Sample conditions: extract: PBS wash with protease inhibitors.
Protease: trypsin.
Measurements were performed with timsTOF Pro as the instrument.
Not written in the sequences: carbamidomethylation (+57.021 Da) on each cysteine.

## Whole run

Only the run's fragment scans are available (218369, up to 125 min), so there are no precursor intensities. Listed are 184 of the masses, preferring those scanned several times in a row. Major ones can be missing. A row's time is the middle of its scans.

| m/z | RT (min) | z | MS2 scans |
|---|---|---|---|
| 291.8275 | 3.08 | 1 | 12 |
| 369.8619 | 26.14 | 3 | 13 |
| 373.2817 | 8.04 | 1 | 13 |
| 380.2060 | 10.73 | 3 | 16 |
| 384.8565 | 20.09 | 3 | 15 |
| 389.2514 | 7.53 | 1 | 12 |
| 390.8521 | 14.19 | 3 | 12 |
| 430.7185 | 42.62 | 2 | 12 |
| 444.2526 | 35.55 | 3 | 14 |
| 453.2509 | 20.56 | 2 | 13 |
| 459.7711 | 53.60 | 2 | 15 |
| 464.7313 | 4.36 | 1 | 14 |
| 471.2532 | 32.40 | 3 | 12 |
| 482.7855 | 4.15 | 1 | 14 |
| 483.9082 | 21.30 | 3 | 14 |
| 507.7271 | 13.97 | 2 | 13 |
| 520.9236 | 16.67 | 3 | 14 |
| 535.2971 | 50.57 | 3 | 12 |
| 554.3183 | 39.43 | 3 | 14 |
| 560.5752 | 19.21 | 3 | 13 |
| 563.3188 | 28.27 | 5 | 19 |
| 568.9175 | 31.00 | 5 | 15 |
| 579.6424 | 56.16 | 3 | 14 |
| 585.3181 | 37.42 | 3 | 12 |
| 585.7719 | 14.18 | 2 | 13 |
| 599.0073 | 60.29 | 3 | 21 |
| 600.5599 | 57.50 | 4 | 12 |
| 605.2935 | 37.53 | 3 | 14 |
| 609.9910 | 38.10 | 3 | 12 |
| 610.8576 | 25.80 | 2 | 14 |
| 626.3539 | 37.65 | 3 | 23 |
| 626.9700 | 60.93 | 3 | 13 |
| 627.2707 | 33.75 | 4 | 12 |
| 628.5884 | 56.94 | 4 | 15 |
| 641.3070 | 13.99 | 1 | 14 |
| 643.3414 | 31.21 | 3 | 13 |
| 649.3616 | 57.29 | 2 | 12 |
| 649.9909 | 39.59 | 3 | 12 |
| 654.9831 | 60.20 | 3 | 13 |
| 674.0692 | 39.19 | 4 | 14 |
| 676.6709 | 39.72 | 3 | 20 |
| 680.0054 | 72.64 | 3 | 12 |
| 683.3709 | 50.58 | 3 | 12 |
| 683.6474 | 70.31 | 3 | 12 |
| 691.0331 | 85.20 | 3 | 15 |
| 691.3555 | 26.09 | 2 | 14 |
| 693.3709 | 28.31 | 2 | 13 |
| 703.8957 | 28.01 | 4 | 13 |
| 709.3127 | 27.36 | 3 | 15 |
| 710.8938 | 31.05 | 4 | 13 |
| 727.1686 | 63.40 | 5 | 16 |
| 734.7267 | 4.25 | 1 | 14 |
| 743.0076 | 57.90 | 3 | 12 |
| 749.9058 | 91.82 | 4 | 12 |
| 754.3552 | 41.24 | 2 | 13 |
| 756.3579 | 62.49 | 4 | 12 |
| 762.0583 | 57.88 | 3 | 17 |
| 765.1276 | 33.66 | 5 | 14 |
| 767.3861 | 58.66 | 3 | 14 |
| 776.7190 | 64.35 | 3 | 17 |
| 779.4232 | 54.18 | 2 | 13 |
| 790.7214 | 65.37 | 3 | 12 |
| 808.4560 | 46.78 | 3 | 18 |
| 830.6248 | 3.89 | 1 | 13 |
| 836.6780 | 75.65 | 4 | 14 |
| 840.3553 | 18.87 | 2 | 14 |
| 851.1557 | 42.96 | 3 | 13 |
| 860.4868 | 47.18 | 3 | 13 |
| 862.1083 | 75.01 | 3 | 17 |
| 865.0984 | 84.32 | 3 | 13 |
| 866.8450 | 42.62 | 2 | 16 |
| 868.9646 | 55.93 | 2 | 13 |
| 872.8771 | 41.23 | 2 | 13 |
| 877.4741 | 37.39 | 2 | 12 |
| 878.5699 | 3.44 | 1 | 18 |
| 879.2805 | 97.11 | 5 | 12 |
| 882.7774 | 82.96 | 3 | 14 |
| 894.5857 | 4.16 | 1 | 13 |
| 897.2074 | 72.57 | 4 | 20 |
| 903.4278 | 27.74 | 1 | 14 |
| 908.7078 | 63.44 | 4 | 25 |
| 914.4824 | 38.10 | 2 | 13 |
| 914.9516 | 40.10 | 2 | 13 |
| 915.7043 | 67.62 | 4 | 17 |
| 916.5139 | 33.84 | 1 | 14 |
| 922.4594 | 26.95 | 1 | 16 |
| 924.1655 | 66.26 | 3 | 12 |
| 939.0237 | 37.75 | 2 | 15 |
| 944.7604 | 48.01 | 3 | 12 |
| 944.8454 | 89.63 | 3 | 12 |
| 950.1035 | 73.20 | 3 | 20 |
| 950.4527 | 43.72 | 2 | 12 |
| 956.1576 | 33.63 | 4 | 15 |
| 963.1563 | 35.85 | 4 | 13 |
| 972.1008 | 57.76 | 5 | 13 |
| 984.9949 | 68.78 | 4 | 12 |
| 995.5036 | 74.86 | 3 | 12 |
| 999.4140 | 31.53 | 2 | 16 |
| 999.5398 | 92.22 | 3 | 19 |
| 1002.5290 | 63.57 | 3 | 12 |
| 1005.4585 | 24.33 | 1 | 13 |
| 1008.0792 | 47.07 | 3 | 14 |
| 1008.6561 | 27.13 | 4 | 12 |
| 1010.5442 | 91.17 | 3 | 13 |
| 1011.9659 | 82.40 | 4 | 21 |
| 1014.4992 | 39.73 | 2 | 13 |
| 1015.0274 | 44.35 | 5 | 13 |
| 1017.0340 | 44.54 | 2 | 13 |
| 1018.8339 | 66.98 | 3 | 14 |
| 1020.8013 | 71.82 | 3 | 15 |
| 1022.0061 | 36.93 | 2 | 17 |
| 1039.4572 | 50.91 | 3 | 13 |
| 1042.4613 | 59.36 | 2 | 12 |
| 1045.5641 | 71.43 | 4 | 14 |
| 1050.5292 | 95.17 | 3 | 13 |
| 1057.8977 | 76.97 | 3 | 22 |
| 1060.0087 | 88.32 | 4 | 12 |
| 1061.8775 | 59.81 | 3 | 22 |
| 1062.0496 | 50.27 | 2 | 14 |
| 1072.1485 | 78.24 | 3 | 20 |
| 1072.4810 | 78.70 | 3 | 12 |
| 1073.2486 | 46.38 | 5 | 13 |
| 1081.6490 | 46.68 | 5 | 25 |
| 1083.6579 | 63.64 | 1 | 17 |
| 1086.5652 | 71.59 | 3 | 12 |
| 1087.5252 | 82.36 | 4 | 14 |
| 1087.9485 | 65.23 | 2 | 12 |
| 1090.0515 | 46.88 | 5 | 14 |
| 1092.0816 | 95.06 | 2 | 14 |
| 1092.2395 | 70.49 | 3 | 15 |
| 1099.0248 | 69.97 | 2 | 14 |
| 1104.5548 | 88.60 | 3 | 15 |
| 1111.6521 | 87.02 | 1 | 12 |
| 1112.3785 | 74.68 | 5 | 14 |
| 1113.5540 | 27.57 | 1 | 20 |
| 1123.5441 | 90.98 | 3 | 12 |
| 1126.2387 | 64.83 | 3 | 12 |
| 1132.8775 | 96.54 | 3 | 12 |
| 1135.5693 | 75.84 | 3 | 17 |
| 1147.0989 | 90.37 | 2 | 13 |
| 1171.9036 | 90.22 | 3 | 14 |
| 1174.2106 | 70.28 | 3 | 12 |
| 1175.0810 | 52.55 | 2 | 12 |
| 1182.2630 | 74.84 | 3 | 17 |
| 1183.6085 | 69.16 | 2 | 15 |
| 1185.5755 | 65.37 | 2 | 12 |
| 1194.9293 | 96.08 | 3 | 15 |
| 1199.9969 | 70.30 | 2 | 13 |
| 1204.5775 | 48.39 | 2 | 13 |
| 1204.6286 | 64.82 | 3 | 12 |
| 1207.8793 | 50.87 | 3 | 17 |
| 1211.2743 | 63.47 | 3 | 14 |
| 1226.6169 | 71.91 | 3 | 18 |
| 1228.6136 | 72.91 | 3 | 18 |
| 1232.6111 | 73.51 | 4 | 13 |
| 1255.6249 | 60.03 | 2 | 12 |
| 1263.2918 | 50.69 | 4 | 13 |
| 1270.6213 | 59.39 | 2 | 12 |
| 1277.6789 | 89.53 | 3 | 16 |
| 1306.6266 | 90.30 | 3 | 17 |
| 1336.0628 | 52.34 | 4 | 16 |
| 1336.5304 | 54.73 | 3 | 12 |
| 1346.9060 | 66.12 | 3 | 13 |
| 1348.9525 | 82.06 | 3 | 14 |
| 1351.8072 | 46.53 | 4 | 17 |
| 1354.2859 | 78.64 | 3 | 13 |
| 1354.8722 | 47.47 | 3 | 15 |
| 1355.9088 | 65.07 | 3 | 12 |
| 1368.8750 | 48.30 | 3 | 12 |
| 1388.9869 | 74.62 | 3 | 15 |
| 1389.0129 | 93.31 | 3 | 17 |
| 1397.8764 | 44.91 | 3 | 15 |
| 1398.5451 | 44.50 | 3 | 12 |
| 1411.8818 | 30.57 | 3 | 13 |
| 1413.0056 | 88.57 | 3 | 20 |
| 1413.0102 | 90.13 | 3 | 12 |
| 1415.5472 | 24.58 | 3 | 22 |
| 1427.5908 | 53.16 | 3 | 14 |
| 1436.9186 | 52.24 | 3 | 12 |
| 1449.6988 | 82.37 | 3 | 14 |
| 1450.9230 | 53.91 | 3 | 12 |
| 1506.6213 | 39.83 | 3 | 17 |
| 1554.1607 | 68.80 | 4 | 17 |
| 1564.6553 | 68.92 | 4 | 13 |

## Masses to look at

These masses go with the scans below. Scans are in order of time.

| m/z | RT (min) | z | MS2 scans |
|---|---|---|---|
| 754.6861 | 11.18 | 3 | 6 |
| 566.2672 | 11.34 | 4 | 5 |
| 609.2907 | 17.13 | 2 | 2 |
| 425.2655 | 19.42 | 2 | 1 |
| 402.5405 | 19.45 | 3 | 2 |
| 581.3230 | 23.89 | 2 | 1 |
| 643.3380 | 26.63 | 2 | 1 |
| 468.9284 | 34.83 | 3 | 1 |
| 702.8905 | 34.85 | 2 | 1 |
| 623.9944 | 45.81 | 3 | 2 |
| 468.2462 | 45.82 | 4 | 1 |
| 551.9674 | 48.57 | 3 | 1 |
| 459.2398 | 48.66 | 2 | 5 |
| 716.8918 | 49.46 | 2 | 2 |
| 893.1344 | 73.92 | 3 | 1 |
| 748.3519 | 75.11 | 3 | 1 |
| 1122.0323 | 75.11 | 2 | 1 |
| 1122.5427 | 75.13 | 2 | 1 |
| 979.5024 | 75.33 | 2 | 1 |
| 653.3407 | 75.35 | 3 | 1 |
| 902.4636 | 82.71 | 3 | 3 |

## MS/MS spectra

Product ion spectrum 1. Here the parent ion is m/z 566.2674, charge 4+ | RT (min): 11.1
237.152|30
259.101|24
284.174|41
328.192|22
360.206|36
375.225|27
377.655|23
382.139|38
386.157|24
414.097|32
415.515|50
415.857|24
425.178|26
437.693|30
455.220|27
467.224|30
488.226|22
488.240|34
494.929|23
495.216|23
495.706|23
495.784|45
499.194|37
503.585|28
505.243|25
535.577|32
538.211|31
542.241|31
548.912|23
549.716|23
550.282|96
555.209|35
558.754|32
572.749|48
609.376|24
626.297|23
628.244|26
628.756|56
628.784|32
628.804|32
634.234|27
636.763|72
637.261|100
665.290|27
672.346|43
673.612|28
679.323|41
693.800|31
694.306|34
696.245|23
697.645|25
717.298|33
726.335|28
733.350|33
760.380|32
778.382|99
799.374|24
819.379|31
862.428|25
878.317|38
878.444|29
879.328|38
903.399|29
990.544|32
What each peak is: none
Match: unknown

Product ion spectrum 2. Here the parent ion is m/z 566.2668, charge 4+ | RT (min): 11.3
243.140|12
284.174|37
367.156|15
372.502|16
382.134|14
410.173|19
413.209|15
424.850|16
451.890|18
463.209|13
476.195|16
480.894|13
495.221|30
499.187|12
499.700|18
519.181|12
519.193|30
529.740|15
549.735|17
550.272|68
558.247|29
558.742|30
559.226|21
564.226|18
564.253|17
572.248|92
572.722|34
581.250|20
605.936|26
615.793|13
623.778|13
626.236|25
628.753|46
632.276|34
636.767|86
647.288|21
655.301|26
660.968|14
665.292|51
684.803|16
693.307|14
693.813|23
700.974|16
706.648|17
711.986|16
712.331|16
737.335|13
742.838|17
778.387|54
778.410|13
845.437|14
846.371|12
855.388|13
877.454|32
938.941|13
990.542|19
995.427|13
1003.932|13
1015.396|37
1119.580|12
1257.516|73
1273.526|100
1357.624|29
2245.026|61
What each peak is: none
Match: not identified

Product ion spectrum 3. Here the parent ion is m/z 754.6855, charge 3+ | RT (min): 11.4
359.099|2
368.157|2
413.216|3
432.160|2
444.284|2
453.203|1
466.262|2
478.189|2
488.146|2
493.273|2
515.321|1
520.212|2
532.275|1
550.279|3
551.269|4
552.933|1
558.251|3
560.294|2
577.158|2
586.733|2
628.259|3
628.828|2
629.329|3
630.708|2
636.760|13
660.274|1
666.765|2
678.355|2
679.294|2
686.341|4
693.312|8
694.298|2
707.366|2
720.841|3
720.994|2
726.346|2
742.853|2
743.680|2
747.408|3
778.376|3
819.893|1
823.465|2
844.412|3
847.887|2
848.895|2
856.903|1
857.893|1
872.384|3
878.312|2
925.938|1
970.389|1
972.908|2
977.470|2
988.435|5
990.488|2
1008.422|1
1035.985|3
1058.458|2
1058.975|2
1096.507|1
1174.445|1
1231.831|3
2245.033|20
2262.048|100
What each peak is: none
Match: no peptide assigned

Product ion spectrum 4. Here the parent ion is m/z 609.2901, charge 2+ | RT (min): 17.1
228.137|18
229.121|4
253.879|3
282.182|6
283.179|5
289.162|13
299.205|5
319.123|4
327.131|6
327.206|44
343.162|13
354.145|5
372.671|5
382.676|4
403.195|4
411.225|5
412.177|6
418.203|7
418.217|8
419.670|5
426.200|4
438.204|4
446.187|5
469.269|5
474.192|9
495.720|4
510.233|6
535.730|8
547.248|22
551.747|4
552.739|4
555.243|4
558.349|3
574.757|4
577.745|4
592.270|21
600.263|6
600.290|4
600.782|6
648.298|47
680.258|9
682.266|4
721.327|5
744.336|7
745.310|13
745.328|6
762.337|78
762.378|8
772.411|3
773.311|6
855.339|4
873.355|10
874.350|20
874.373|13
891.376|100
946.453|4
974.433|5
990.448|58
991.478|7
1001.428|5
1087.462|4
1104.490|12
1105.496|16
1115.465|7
What each peak is:
228.137	b2+
289.162	y2+
299.205	a3+
327.206	b3+
343.162	int(NVE)
372.671	y6-H2O++
418.203	y3+
446.187	y7++
495.720	y8++
547.248	y4+
552.739	y9++
600.290	precursor-H2O++
600.782	precursor-NH3++
648.298	y5+
744.336	y6-H2O+
745.310	y6-NH3+
762.337	y6+
873.355	y7-H2O+
874.350	y7-NH3+
891.376	y7+
990.448	y8+
1087.462	y9-NH3+
1104.490	y9+
1105.496	y9+ M+1
Match: INVENTEENR
Confidence: 0.99

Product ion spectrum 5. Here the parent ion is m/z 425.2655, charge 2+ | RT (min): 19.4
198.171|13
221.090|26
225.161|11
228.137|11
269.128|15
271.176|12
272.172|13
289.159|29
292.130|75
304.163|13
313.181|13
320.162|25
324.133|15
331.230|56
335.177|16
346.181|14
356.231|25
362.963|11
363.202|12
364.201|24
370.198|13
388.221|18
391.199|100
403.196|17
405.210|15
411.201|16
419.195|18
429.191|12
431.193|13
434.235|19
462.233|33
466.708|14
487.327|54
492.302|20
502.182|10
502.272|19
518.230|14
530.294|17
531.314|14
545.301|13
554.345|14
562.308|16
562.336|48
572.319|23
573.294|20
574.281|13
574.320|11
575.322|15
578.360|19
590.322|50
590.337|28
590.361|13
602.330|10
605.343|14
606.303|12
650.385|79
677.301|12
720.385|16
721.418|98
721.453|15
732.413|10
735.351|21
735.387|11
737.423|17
What each peak is:
292.130	int(AYG)
320.162	int(YGV)
331.230	y3+
346.181	b3-NH3+
363.202	b3+
391.199	int(AYGV)
403.196	b4-NH3+
487.327	y5+
502.272	b5-NH3+
562.336	a6+
572.319	b6-H2O+
573.294	b6-NH3+
590.337	b6+
650.385	y6+
721.418	y7+
Match: KAYGVALK
Confidence: 0.95

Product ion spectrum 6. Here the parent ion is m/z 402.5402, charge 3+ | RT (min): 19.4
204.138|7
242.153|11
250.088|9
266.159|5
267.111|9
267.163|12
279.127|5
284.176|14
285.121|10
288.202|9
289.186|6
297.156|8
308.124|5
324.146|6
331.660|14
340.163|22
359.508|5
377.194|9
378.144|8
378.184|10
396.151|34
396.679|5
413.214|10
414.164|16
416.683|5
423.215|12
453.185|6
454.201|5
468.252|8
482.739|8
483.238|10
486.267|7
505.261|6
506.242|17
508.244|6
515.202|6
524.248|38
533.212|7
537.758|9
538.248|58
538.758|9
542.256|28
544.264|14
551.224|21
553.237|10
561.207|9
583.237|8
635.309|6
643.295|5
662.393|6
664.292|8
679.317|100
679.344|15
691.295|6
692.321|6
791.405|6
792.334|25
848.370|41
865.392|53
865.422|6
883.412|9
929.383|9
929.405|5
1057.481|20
What each peak is:
242.153	b2+
267.111	int(HE)
284.176	y2+
324.146	int(WH)
340.163	y5++
378.144	int(HEE-H2O)
396.151	int(HEE)
413.214	y3+
423.215	int(VWH)
482.739	y7++
524.248	y4-H2O+
533.212	int(HEEH)
537.758	y8-H2O++
538.248	y8-NH3++
542.256	y4+
679.317	y5+
848.370	y6-NH3+
865.392	y6+
Match: IQVWHEEHK
Confidence: 0.99

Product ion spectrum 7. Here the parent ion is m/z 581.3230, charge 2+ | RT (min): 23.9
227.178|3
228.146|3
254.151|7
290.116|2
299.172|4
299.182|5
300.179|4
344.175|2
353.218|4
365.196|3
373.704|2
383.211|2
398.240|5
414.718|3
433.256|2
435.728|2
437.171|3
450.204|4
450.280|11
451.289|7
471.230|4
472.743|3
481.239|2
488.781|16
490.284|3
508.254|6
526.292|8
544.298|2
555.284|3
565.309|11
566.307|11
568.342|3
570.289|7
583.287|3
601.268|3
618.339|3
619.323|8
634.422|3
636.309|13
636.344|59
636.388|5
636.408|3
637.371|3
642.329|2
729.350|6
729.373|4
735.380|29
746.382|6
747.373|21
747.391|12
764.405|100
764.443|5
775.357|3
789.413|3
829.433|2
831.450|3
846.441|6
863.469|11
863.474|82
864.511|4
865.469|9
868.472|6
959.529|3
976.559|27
What each peak is:
299.172	b3+
373.704	y6-H2O++
398.240	b4+
433.256	y3-NH3+
450.280	y3+
471.230	int(QADR)
488.781	y8++
526.292	b5+
544.298	y9-NH3++
565.309	y4+
618.339	y5-H2O+
619.323	y5-NH3+
636.344	y5+
747.373	y6-NH3+
764.405	y6+
846.441	y7-NH3+
863.474	y7+
868.472	b8+
959.529	y8-NH3+
976.559	y8+
Match: GQIVQADRFK
Confidence: 0.99

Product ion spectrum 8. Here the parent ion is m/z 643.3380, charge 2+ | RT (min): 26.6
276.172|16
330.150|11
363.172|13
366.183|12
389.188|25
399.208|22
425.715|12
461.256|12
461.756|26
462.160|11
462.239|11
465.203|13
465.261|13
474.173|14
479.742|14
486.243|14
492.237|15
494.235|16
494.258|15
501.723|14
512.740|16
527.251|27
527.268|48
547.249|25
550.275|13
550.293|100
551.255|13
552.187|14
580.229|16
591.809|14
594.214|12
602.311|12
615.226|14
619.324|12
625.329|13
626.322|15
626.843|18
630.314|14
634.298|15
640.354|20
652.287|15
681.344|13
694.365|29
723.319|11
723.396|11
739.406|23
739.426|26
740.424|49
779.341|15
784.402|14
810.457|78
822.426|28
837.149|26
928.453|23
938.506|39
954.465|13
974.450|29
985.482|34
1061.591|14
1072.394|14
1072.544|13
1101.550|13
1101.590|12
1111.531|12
What each peak is:
330.150	b3-H2O+
399.208	y3+
461.256	y8-NH3++
527.268	y4+
547.249	b5+
640.354	y5+
739.426	y6+
810.457	y7+
938.506	y8+
1101.590	y9+
1111.531	b10+
Match: SPYQAVLQHSR
Confidence: 0.99

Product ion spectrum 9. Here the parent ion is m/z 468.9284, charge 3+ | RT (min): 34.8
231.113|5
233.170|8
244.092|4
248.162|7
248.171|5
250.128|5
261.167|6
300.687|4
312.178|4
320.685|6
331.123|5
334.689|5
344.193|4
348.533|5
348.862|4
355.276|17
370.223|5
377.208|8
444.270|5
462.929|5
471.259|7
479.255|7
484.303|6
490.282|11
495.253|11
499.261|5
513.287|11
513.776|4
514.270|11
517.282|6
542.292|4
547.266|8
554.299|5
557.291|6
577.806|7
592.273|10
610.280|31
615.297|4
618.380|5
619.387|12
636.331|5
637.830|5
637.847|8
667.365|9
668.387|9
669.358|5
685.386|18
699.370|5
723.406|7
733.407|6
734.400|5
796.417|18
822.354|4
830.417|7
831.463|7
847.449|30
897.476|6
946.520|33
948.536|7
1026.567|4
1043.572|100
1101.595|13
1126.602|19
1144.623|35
What each peak is:
248.162	y2+
300.687	y5-H2O++
344.193	b3-H2O+
377.208	y3+
462.929	precursor-H2O+++
471.259	int(NDKL)
490.282	y4+
513.287	y9-H2O++
513.776	y9-NH3++
618.380	y5+
637.830	y11-NH3++
733.407	y6+
830.417	y7-NH3+
847.449	y7+
897.476	b8-H2O+
946.520	y8+
1043.572	y9+
1126.602	y10-H2O+
1144.623	y10+
Match: LFTPVNDKLETK
Confidence: 0.99

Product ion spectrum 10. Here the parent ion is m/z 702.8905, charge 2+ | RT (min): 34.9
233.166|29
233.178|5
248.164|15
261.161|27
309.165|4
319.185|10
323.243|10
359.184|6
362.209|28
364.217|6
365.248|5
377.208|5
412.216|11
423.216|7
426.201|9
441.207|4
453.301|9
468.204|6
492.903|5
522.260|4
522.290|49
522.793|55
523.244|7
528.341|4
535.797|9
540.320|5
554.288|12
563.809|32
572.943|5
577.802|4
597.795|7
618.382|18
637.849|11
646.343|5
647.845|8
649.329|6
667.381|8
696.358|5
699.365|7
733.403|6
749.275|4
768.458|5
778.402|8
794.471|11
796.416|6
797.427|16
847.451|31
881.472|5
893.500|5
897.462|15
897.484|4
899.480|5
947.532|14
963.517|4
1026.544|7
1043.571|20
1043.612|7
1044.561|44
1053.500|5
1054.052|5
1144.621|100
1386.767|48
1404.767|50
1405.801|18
The same neutral mass as scan 9, at another charge and at about the same time. The peaks in common include scan 9's y2+, y3+, y5+, y6+, y7+, y9+ and y10+.
What each peak is:
233.166	a2+
248.164	y2+
261.161	b2+
362.209	b3+
377.208	y3+
426.201	int(PVND)
522.290	y9++
522.793	y9++ M+1
540.320	b5-H2O+
563.809	y10-H2O++
618.382	y5+
646.343	y11++
667.381	int(PVNDKL)
733.403	y6+
847.451	y7+
897.484	b8-H2O+
1026.544	y9-NH3+
1043.571	y9+
1144.621	y10+
1404.767	precursor+
Match: LFTPVNDKLETK
Confidence: 0.99

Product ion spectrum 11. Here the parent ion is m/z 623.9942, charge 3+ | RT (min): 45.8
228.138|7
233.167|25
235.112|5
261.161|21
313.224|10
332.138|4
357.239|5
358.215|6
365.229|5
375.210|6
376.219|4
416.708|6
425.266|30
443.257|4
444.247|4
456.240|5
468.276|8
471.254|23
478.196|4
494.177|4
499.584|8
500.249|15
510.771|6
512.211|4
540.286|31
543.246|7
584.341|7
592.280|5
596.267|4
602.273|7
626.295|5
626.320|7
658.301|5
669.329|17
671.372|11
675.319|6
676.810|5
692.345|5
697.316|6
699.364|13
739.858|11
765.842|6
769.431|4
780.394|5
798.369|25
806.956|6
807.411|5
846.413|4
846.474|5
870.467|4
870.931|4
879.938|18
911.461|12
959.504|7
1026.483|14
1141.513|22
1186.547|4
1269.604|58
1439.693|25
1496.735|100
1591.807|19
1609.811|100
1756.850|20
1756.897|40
What each peak is:
233.167	a2+
261.161	b2+
365.229	b7++
425.266	y3+
456.240	y7++
471.254	b9-H2O++
499.584	y13+++
540.286	y4+
626.295	y10-H2O++
669.329	y5+
739.858	y13-H2O++
798.369	y6+
911.461	y7+
959.504	b9+
1026.483	y8+
1141.513	y9+
1269.604	y10+
1439.693	y12+
1496.735	y13+
1591.807	y14-H2O+
1609.811	y14+
1756.897	y15+
Match: IFIGGLKDDIEEDHLR
Confidence: 0.99

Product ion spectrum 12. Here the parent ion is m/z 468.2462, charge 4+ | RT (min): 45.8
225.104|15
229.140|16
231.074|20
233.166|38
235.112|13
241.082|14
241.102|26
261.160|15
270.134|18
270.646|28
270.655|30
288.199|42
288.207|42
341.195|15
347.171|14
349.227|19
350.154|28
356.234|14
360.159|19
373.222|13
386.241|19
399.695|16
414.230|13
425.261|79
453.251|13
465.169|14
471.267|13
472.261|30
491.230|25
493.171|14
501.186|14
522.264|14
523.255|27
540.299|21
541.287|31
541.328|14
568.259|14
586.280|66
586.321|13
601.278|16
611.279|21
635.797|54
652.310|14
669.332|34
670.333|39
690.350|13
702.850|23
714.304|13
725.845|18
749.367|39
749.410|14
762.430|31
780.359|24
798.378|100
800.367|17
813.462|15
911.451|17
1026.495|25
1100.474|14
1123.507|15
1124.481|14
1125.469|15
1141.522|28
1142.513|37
The same neutral mass as scan 11, at another charge and at about the same time. Shared peaks include scan 11's b2+, y3+, y4+, y5+, y6+, y7+, y8+ and y9+.
What each peak is:
233.166	a2+
261.160	b2+
270.646	y4++
288.199	y2+
356.234	b3-H2O+
399.695	y6++
414.230	b8-NH3++
425.261	y3+
471.267	b9-H2O++
523.255	y4-NH3+
540.299	y4+
652.310	y5-NH3+
669.332	y5+
780.359	y6-H2O+
798.378	y6+
911.451	y7+
1026.495	y8+
1123.507	y9-H2O+
1124.481	y9-NH3+
1141.522	y9+
Match: IFIGGLKDDIEEDHLR
Confidence: 0.99

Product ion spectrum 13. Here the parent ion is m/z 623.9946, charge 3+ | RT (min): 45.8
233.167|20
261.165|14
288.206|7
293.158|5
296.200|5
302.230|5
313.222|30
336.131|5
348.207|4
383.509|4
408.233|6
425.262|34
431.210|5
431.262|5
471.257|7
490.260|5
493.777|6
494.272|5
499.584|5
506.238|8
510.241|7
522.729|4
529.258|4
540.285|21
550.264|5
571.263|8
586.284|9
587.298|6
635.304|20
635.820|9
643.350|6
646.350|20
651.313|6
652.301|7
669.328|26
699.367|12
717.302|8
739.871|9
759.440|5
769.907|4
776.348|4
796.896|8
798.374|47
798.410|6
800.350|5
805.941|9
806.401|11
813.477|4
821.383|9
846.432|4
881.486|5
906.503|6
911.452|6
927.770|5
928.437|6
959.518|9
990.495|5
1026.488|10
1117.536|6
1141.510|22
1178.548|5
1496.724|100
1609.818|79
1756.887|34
The same precursor as scan 11 and at about the same time. Shared peaks include that scan's y6+, y7+, y8+, y9+, y13+, y13+++, y14+ and y15+.
What each peak is:
233.167	a2+
288.206	y2+
408.233	y3-NH3+
425.262	y3+
431.262	b4+
471.257	b9-H2O++
499.584	y13+++
540.285	y4+
571.263	y9++
635.304	y10++
651.313	y5-H2O+
652.301	y5-NH3+
669.328	y5+
739.871	y13-H2O++
796.896	y14-NH3++
798.374	y6+
911.452	y7+
959.518	b9+
1026.488	y8+
1141.510	y9+
1496.724	y13+
1609.818	y14+
1756.887	y15+
Match: IFIGGLKDDIEEDHLR
Confidence: 0.99

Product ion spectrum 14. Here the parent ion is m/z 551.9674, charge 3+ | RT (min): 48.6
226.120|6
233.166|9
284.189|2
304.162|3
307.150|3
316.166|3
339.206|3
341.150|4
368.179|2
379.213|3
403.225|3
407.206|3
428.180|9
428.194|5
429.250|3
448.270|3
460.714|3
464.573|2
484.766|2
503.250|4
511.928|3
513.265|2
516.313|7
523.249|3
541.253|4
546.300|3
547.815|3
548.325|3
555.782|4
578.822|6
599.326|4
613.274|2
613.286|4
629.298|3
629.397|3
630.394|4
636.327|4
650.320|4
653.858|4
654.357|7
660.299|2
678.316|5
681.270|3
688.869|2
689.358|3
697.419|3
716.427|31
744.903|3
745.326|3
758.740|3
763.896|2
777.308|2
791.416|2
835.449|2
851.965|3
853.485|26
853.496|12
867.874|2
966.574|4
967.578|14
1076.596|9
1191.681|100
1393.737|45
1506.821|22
What each peak is:
226.120	int(PQ)
233.166	a2+
304.162	y2+
403.225	y3+
516.313	y4+
547.815	y9++
629.397	y5+
653.858	y11++
716.427	y6+
744.903	y13-H2O++
853.485	y7+
966.574	y8+
1191.681	y10+
1393.737	y12+
1506.821	y13+
Match: FLSDPQIHSILVER
Confidence: 0.99

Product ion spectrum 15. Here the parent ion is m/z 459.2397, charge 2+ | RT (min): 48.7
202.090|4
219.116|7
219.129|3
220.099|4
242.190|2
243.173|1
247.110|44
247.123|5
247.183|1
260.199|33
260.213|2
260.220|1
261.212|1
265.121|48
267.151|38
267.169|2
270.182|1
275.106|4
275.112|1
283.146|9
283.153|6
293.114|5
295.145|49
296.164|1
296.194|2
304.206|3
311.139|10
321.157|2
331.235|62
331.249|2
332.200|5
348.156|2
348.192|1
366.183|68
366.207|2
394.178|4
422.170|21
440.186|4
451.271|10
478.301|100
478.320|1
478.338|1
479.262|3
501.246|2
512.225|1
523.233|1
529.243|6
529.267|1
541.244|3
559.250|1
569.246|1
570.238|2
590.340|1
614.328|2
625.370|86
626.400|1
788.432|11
What each peak is:
243.173	y2-NH3+
260.199	y2+
265.121	a2+
267.151	int(FF-CO)
275.106	b2-H2O+
283.146	int(YF-CO)
293.114	b2+
295.145	int(FF)
311.139	int(YF)
331.235	y3+
332.200	int(FAI)
366.183	int(FFA)
422.170	b3-H2O+
440.186	b3+
478.301	y4+
479.262	int(FFAI)
529.243	int(YFFA)
569.246	b4-H2O+
625.370	y5+
788.432	y6+
Match: EYFFAIK
Confidence: 0.99

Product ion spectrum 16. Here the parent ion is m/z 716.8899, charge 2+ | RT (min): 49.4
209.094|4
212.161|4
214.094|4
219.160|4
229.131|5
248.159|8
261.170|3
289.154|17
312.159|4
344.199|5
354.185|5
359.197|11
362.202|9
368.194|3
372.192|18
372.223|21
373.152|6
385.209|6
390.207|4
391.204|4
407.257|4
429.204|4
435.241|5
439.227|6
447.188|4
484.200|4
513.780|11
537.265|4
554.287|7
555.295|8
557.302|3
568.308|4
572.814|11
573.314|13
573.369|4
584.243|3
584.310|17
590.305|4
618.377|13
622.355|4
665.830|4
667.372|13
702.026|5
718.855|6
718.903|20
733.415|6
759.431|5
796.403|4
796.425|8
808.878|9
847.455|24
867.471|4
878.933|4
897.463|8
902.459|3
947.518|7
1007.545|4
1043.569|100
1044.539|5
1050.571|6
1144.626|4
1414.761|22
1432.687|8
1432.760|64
Relative to scan 10, this peptide measures about 28.00 Da heavier. Recurring here: that scan's y2+, y5+, y6+, y7+, y9+ and y10+. Shifted by that mass: scan 10's b2+ to 289.154, b3+ to 390.207.
What each peak is:
248.159	y2+
289.154	b2+
359.197	y3-H2O+
362.202	a3+
372.192	b3-H2O+
390.207	b3+
513.780	y9-NH3++
568.308	b5-H2O+
572.814	y10++
573.314	y10++ M+1
584.310	b10-H2O++
618.377	y5+
733.415	y6+
847.455	y7+
1043.569	y9+
1144.626	y10+
1432.760	precursor+
Match: [+27.9949]-LFTPVNDKLETK
Confidence: 0.80

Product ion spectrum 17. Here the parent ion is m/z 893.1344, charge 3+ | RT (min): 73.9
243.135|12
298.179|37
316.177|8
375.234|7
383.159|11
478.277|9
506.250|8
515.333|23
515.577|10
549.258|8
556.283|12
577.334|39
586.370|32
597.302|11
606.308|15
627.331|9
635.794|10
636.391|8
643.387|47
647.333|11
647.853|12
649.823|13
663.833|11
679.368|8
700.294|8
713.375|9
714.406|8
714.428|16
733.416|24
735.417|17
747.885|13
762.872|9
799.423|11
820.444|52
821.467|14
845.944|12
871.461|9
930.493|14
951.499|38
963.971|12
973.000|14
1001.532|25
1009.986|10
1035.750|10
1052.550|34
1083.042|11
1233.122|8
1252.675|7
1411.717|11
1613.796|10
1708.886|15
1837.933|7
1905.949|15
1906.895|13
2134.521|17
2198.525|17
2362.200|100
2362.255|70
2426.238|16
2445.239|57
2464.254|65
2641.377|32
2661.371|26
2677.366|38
What each peak is:
298.179	b3-H2O+
375.234	y3+
478.277	int(LNHL)
577.334	y5+
663.833	b12++
713.375	b13++
733.416	y7+
747.885	b14-H2O++
820.444	y8+
951.499	y9+
963.971	b18-H2O++
973.000	b18++
1052.550	y10+
1252.675	y12+
1708.886	b16-H2O+
2362.200	y22+
2445.239	y23-H2O+
Match: LTTPTYGDLNHLVSLTMSGVTTSLR
Confidence: 0.90

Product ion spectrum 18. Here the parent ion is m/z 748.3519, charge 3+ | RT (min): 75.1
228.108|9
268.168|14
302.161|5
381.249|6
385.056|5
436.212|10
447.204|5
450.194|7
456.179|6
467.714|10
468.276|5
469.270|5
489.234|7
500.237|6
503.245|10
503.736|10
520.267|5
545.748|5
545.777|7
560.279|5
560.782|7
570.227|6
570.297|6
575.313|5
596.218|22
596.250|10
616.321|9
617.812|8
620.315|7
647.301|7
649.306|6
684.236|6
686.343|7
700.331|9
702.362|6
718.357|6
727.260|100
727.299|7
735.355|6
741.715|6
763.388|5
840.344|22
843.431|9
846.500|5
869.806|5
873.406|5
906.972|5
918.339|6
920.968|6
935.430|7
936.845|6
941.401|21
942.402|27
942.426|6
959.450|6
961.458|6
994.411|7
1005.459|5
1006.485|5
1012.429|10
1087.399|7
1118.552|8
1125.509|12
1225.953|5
What each peak is:
500.237	b5+
596.218	y4+
647.301	b6+
700.331	b7-H2O+
718.357	b7+
727.260	y5+
840.344	y6+
941.401	y7+
994.411	y8-H2O+
1005.459	b10+
1012.429	y8+
1118.552	b11+
1125.509	y9+
Match: TQGNVFATDAILATLMCCTR
Confidence: 0.90

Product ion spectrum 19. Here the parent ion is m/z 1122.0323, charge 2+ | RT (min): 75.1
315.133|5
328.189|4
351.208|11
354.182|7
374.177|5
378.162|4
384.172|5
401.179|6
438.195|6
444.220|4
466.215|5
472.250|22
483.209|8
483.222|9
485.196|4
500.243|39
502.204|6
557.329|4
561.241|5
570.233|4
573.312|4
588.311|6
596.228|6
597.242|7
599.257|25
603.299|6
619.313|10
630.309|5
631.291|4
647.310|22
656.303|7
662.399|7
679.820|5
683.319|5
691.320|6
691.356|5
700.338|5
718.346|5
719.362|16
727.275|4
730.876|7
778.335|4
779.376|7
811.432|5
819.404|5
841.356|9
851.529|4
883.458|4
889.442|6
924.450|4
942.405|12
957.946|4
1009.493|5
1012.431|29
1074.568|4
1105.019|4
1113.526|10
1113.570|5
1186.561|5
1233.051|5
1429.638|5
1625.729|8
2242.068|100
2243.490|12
Same neutral mass as scan 18, at another charge and at about the same time. Recurring here: scan 18's b5+, b6+, b7+, y4+, y5+ and y8+.
What each peak is:
401.179	b4+
472.250	a5+
483.222	b5-NH3+
500.243	b5+
596.228	y4+
647.310	b6+
700.338	b7-H2O+
718.346	b7+
727.275	y5+
819.404	b8+
1012.431	y8+
1113.526	precursor-NH3++
Match: TQGNVFATDAILATLMCCTR
Confidence: 0.90

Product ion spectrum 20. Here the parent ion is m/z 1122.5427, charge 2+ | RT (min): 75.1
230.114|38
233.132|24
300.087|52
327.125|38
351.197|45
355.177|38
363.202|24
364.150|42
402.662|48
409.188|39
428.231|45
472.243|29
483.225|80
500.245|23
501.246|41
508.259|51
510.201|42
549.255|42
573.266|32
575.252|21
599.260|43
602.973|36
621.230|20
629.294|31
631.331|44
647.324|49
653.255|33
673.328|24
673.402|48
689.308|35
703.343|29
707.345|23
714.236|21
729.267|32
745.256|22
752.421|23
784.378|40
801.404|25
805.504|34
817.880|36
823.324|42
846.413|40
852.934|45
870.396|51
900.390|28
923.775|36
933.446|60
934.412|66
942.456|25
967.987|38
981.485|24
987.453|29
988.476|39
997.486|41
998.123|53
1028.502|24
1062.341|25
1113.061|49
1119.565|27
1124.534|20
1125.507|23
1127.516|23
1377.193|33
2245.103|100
What each peak is:
230.114	b2+
483.225	b5-NH3+
500.245	b5+
501.246	b5+ M+1
629.294	b6-H2O+
647.324	b6+
801.404	b8-H2O+
823.324	y6-NH3+
934.412	b9+
987.453	b10-H2O+
1125.507	y9+
Match: TQGNVFATDAILATLMCCTR as its M+1 isotope
Confidence: 0.40
Also possible: M[+15.9949]CAARLAAAAAAAQSVYAFSAR (confidence 0.15)

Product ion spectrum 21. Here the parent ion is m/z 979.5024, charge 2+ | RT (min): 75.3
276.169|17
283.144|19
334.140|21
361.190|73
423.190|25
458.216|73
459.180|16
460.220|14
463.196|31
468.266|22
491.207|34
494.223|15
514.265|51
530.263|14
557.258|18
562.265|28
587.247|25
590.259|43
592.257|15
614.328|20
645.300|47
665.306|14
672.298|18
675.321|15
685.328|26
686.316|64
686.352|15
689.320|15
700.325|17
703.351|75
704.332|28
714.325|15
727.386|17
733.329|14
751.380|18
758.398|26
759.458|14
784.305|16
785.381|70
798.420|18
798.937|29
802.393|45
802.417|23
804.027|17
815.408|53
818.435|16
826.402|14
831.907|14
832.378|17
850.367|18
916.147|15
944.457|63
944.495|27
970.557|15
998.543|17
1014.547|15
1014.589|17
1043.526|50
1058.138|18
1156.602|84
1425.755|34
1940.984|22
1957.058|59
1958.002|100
What each peak is:
361.190	int(NFV)
514.265	y5+
645.300	y6+
685.328	b6-H2O+
686.316	b6-NH3+
703.351	b6+
758.398	y7+
785.381	b7-NH3+
802.417	b7+
815.408	y8+
944.457	y9+
1014.547	b9+
1043.526	y10+
1156.602	y11+
Match: VINDNFVIVEGLMSTVHA
Confidence: 0.90

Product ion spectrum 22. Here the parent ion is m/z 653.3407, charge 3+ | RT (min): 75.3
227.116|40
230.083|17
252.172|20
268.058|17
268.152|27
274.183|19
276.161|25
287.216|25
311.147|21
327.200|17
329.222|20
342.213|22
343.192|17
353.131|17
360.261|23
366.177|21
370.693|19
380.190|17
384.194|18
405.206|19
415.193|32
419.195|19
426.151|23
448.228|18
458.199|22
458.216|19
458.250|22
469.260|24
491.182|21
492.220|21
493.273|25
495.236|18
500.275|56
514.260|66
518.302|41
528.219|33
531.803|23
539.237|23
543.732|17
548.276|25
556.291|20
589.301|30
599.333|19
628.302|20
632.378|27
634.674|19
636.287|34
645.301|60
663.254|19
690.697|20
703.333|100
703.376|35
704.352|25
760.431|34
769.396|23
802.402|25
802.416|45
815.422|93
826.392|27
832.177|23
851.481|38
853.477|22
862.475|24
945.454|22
Same neutral mass as scan 21, in a different charge state and at about the same time. Shared peaks include scan 21's b7+, y5+, y6+ and y8+.
What each peak is:
227.116	y2+
327.200	b3+
370.693	y7-H2O++
419.195	int(MSTV)
514.260	y5+
539.237	b5-NH3+
645.301	y6+
703.333	b6+
802.416	b7+
815.422	y8+
Match: VINDNFVIVEGLMSTVHA
Confidence: 0.65

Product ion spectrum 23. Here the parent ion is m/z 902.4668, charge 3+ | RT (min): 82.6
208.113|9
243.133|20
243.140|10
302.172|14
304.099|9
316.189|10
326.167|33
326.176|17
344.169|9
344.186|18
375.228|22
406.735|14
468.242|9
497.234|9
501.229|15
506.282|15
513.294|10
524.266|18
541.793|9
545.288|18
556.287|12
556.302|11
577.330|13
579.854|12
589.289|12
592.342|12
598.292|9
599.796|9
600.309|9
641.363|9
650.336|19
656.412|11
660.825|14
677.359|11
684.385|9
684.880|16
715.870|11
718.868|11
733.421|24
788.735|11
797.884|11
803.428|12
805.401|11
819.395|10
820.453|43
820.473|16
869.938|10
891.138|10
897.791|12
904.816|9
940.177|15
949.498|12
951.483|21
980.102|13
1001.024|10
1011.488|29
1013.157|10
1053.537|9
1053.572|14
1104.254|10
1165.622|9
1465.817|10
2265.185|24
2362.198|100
What each peak is:
243.133	b2+
302.172	int(SLT)
316.189	a3+
326.167	b3-H2O+
344.186	b3+
375.228	y3+
524.266	b5-H2O+
577.330	y5+
718.868	b13-NH3++
733.421	y7+
803.428	y8-NH3+
820.453	y8+
951.483	y9+
1001.024	y19++
1165.622	y11+
2265.185	y21+
2362.198	y22+
Match: [+27.9949]-LTTPTYGDLNHLVSLTMSGVTTSLR
Confidence: 0.35

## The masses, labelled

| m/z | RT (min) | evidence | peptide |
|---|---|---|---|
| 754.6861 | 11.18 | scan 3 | unassigned |
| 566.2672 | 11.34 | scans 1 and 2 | unassigned |
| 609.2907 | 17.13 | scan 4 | INVENTEENR |
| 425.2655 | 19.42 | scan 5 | KAYGVALK |
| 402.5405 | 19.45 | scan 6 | IQVWHEEHK |
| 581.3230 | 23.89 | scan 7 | GQIVQADRFK |
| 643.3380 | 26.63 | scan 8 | SPYQAVLQHSR |
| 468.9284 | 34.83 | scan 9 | LFTPVNDKLETK |
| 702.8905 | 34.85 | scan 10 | LFTPVNDKLETK |
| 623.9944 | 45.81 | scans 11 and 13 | IFIGGLKDDIEEDHLR |
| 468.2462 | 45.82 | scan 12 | IFIGGLKDDIEEDHLR |
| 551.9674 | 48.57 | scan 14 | FLSDPQIHSILVER |
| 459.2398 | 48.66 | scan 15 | EYFFAIK |
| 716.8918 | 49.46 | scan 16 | [+27.9949]-LFTPVNDKLETK (uncertain) |
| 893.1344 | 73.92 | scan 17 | LTTPTYGDLNHLVSLTMSGVTTSLR |
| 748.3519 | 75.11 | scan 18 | TQGNVFATDAILATLMCCTR |
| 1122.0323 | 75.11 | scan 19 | TQGNVFATDAILATLMCCTR |
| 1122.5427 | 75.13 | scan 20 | TQGNVFATDAILATLMCCTR as its M+1 isotope (only a guess) |
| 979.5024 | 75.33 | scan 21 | VINDNFVIVEGLMSTVHA |
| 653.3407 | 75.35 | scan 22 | VINDNFVIVEGLMSTVHA (uncertain) |
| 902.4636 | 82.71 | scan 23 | [+27.9949]-LTTPTYGDLNHLVSLTMSGVTTSLR (only a guess) |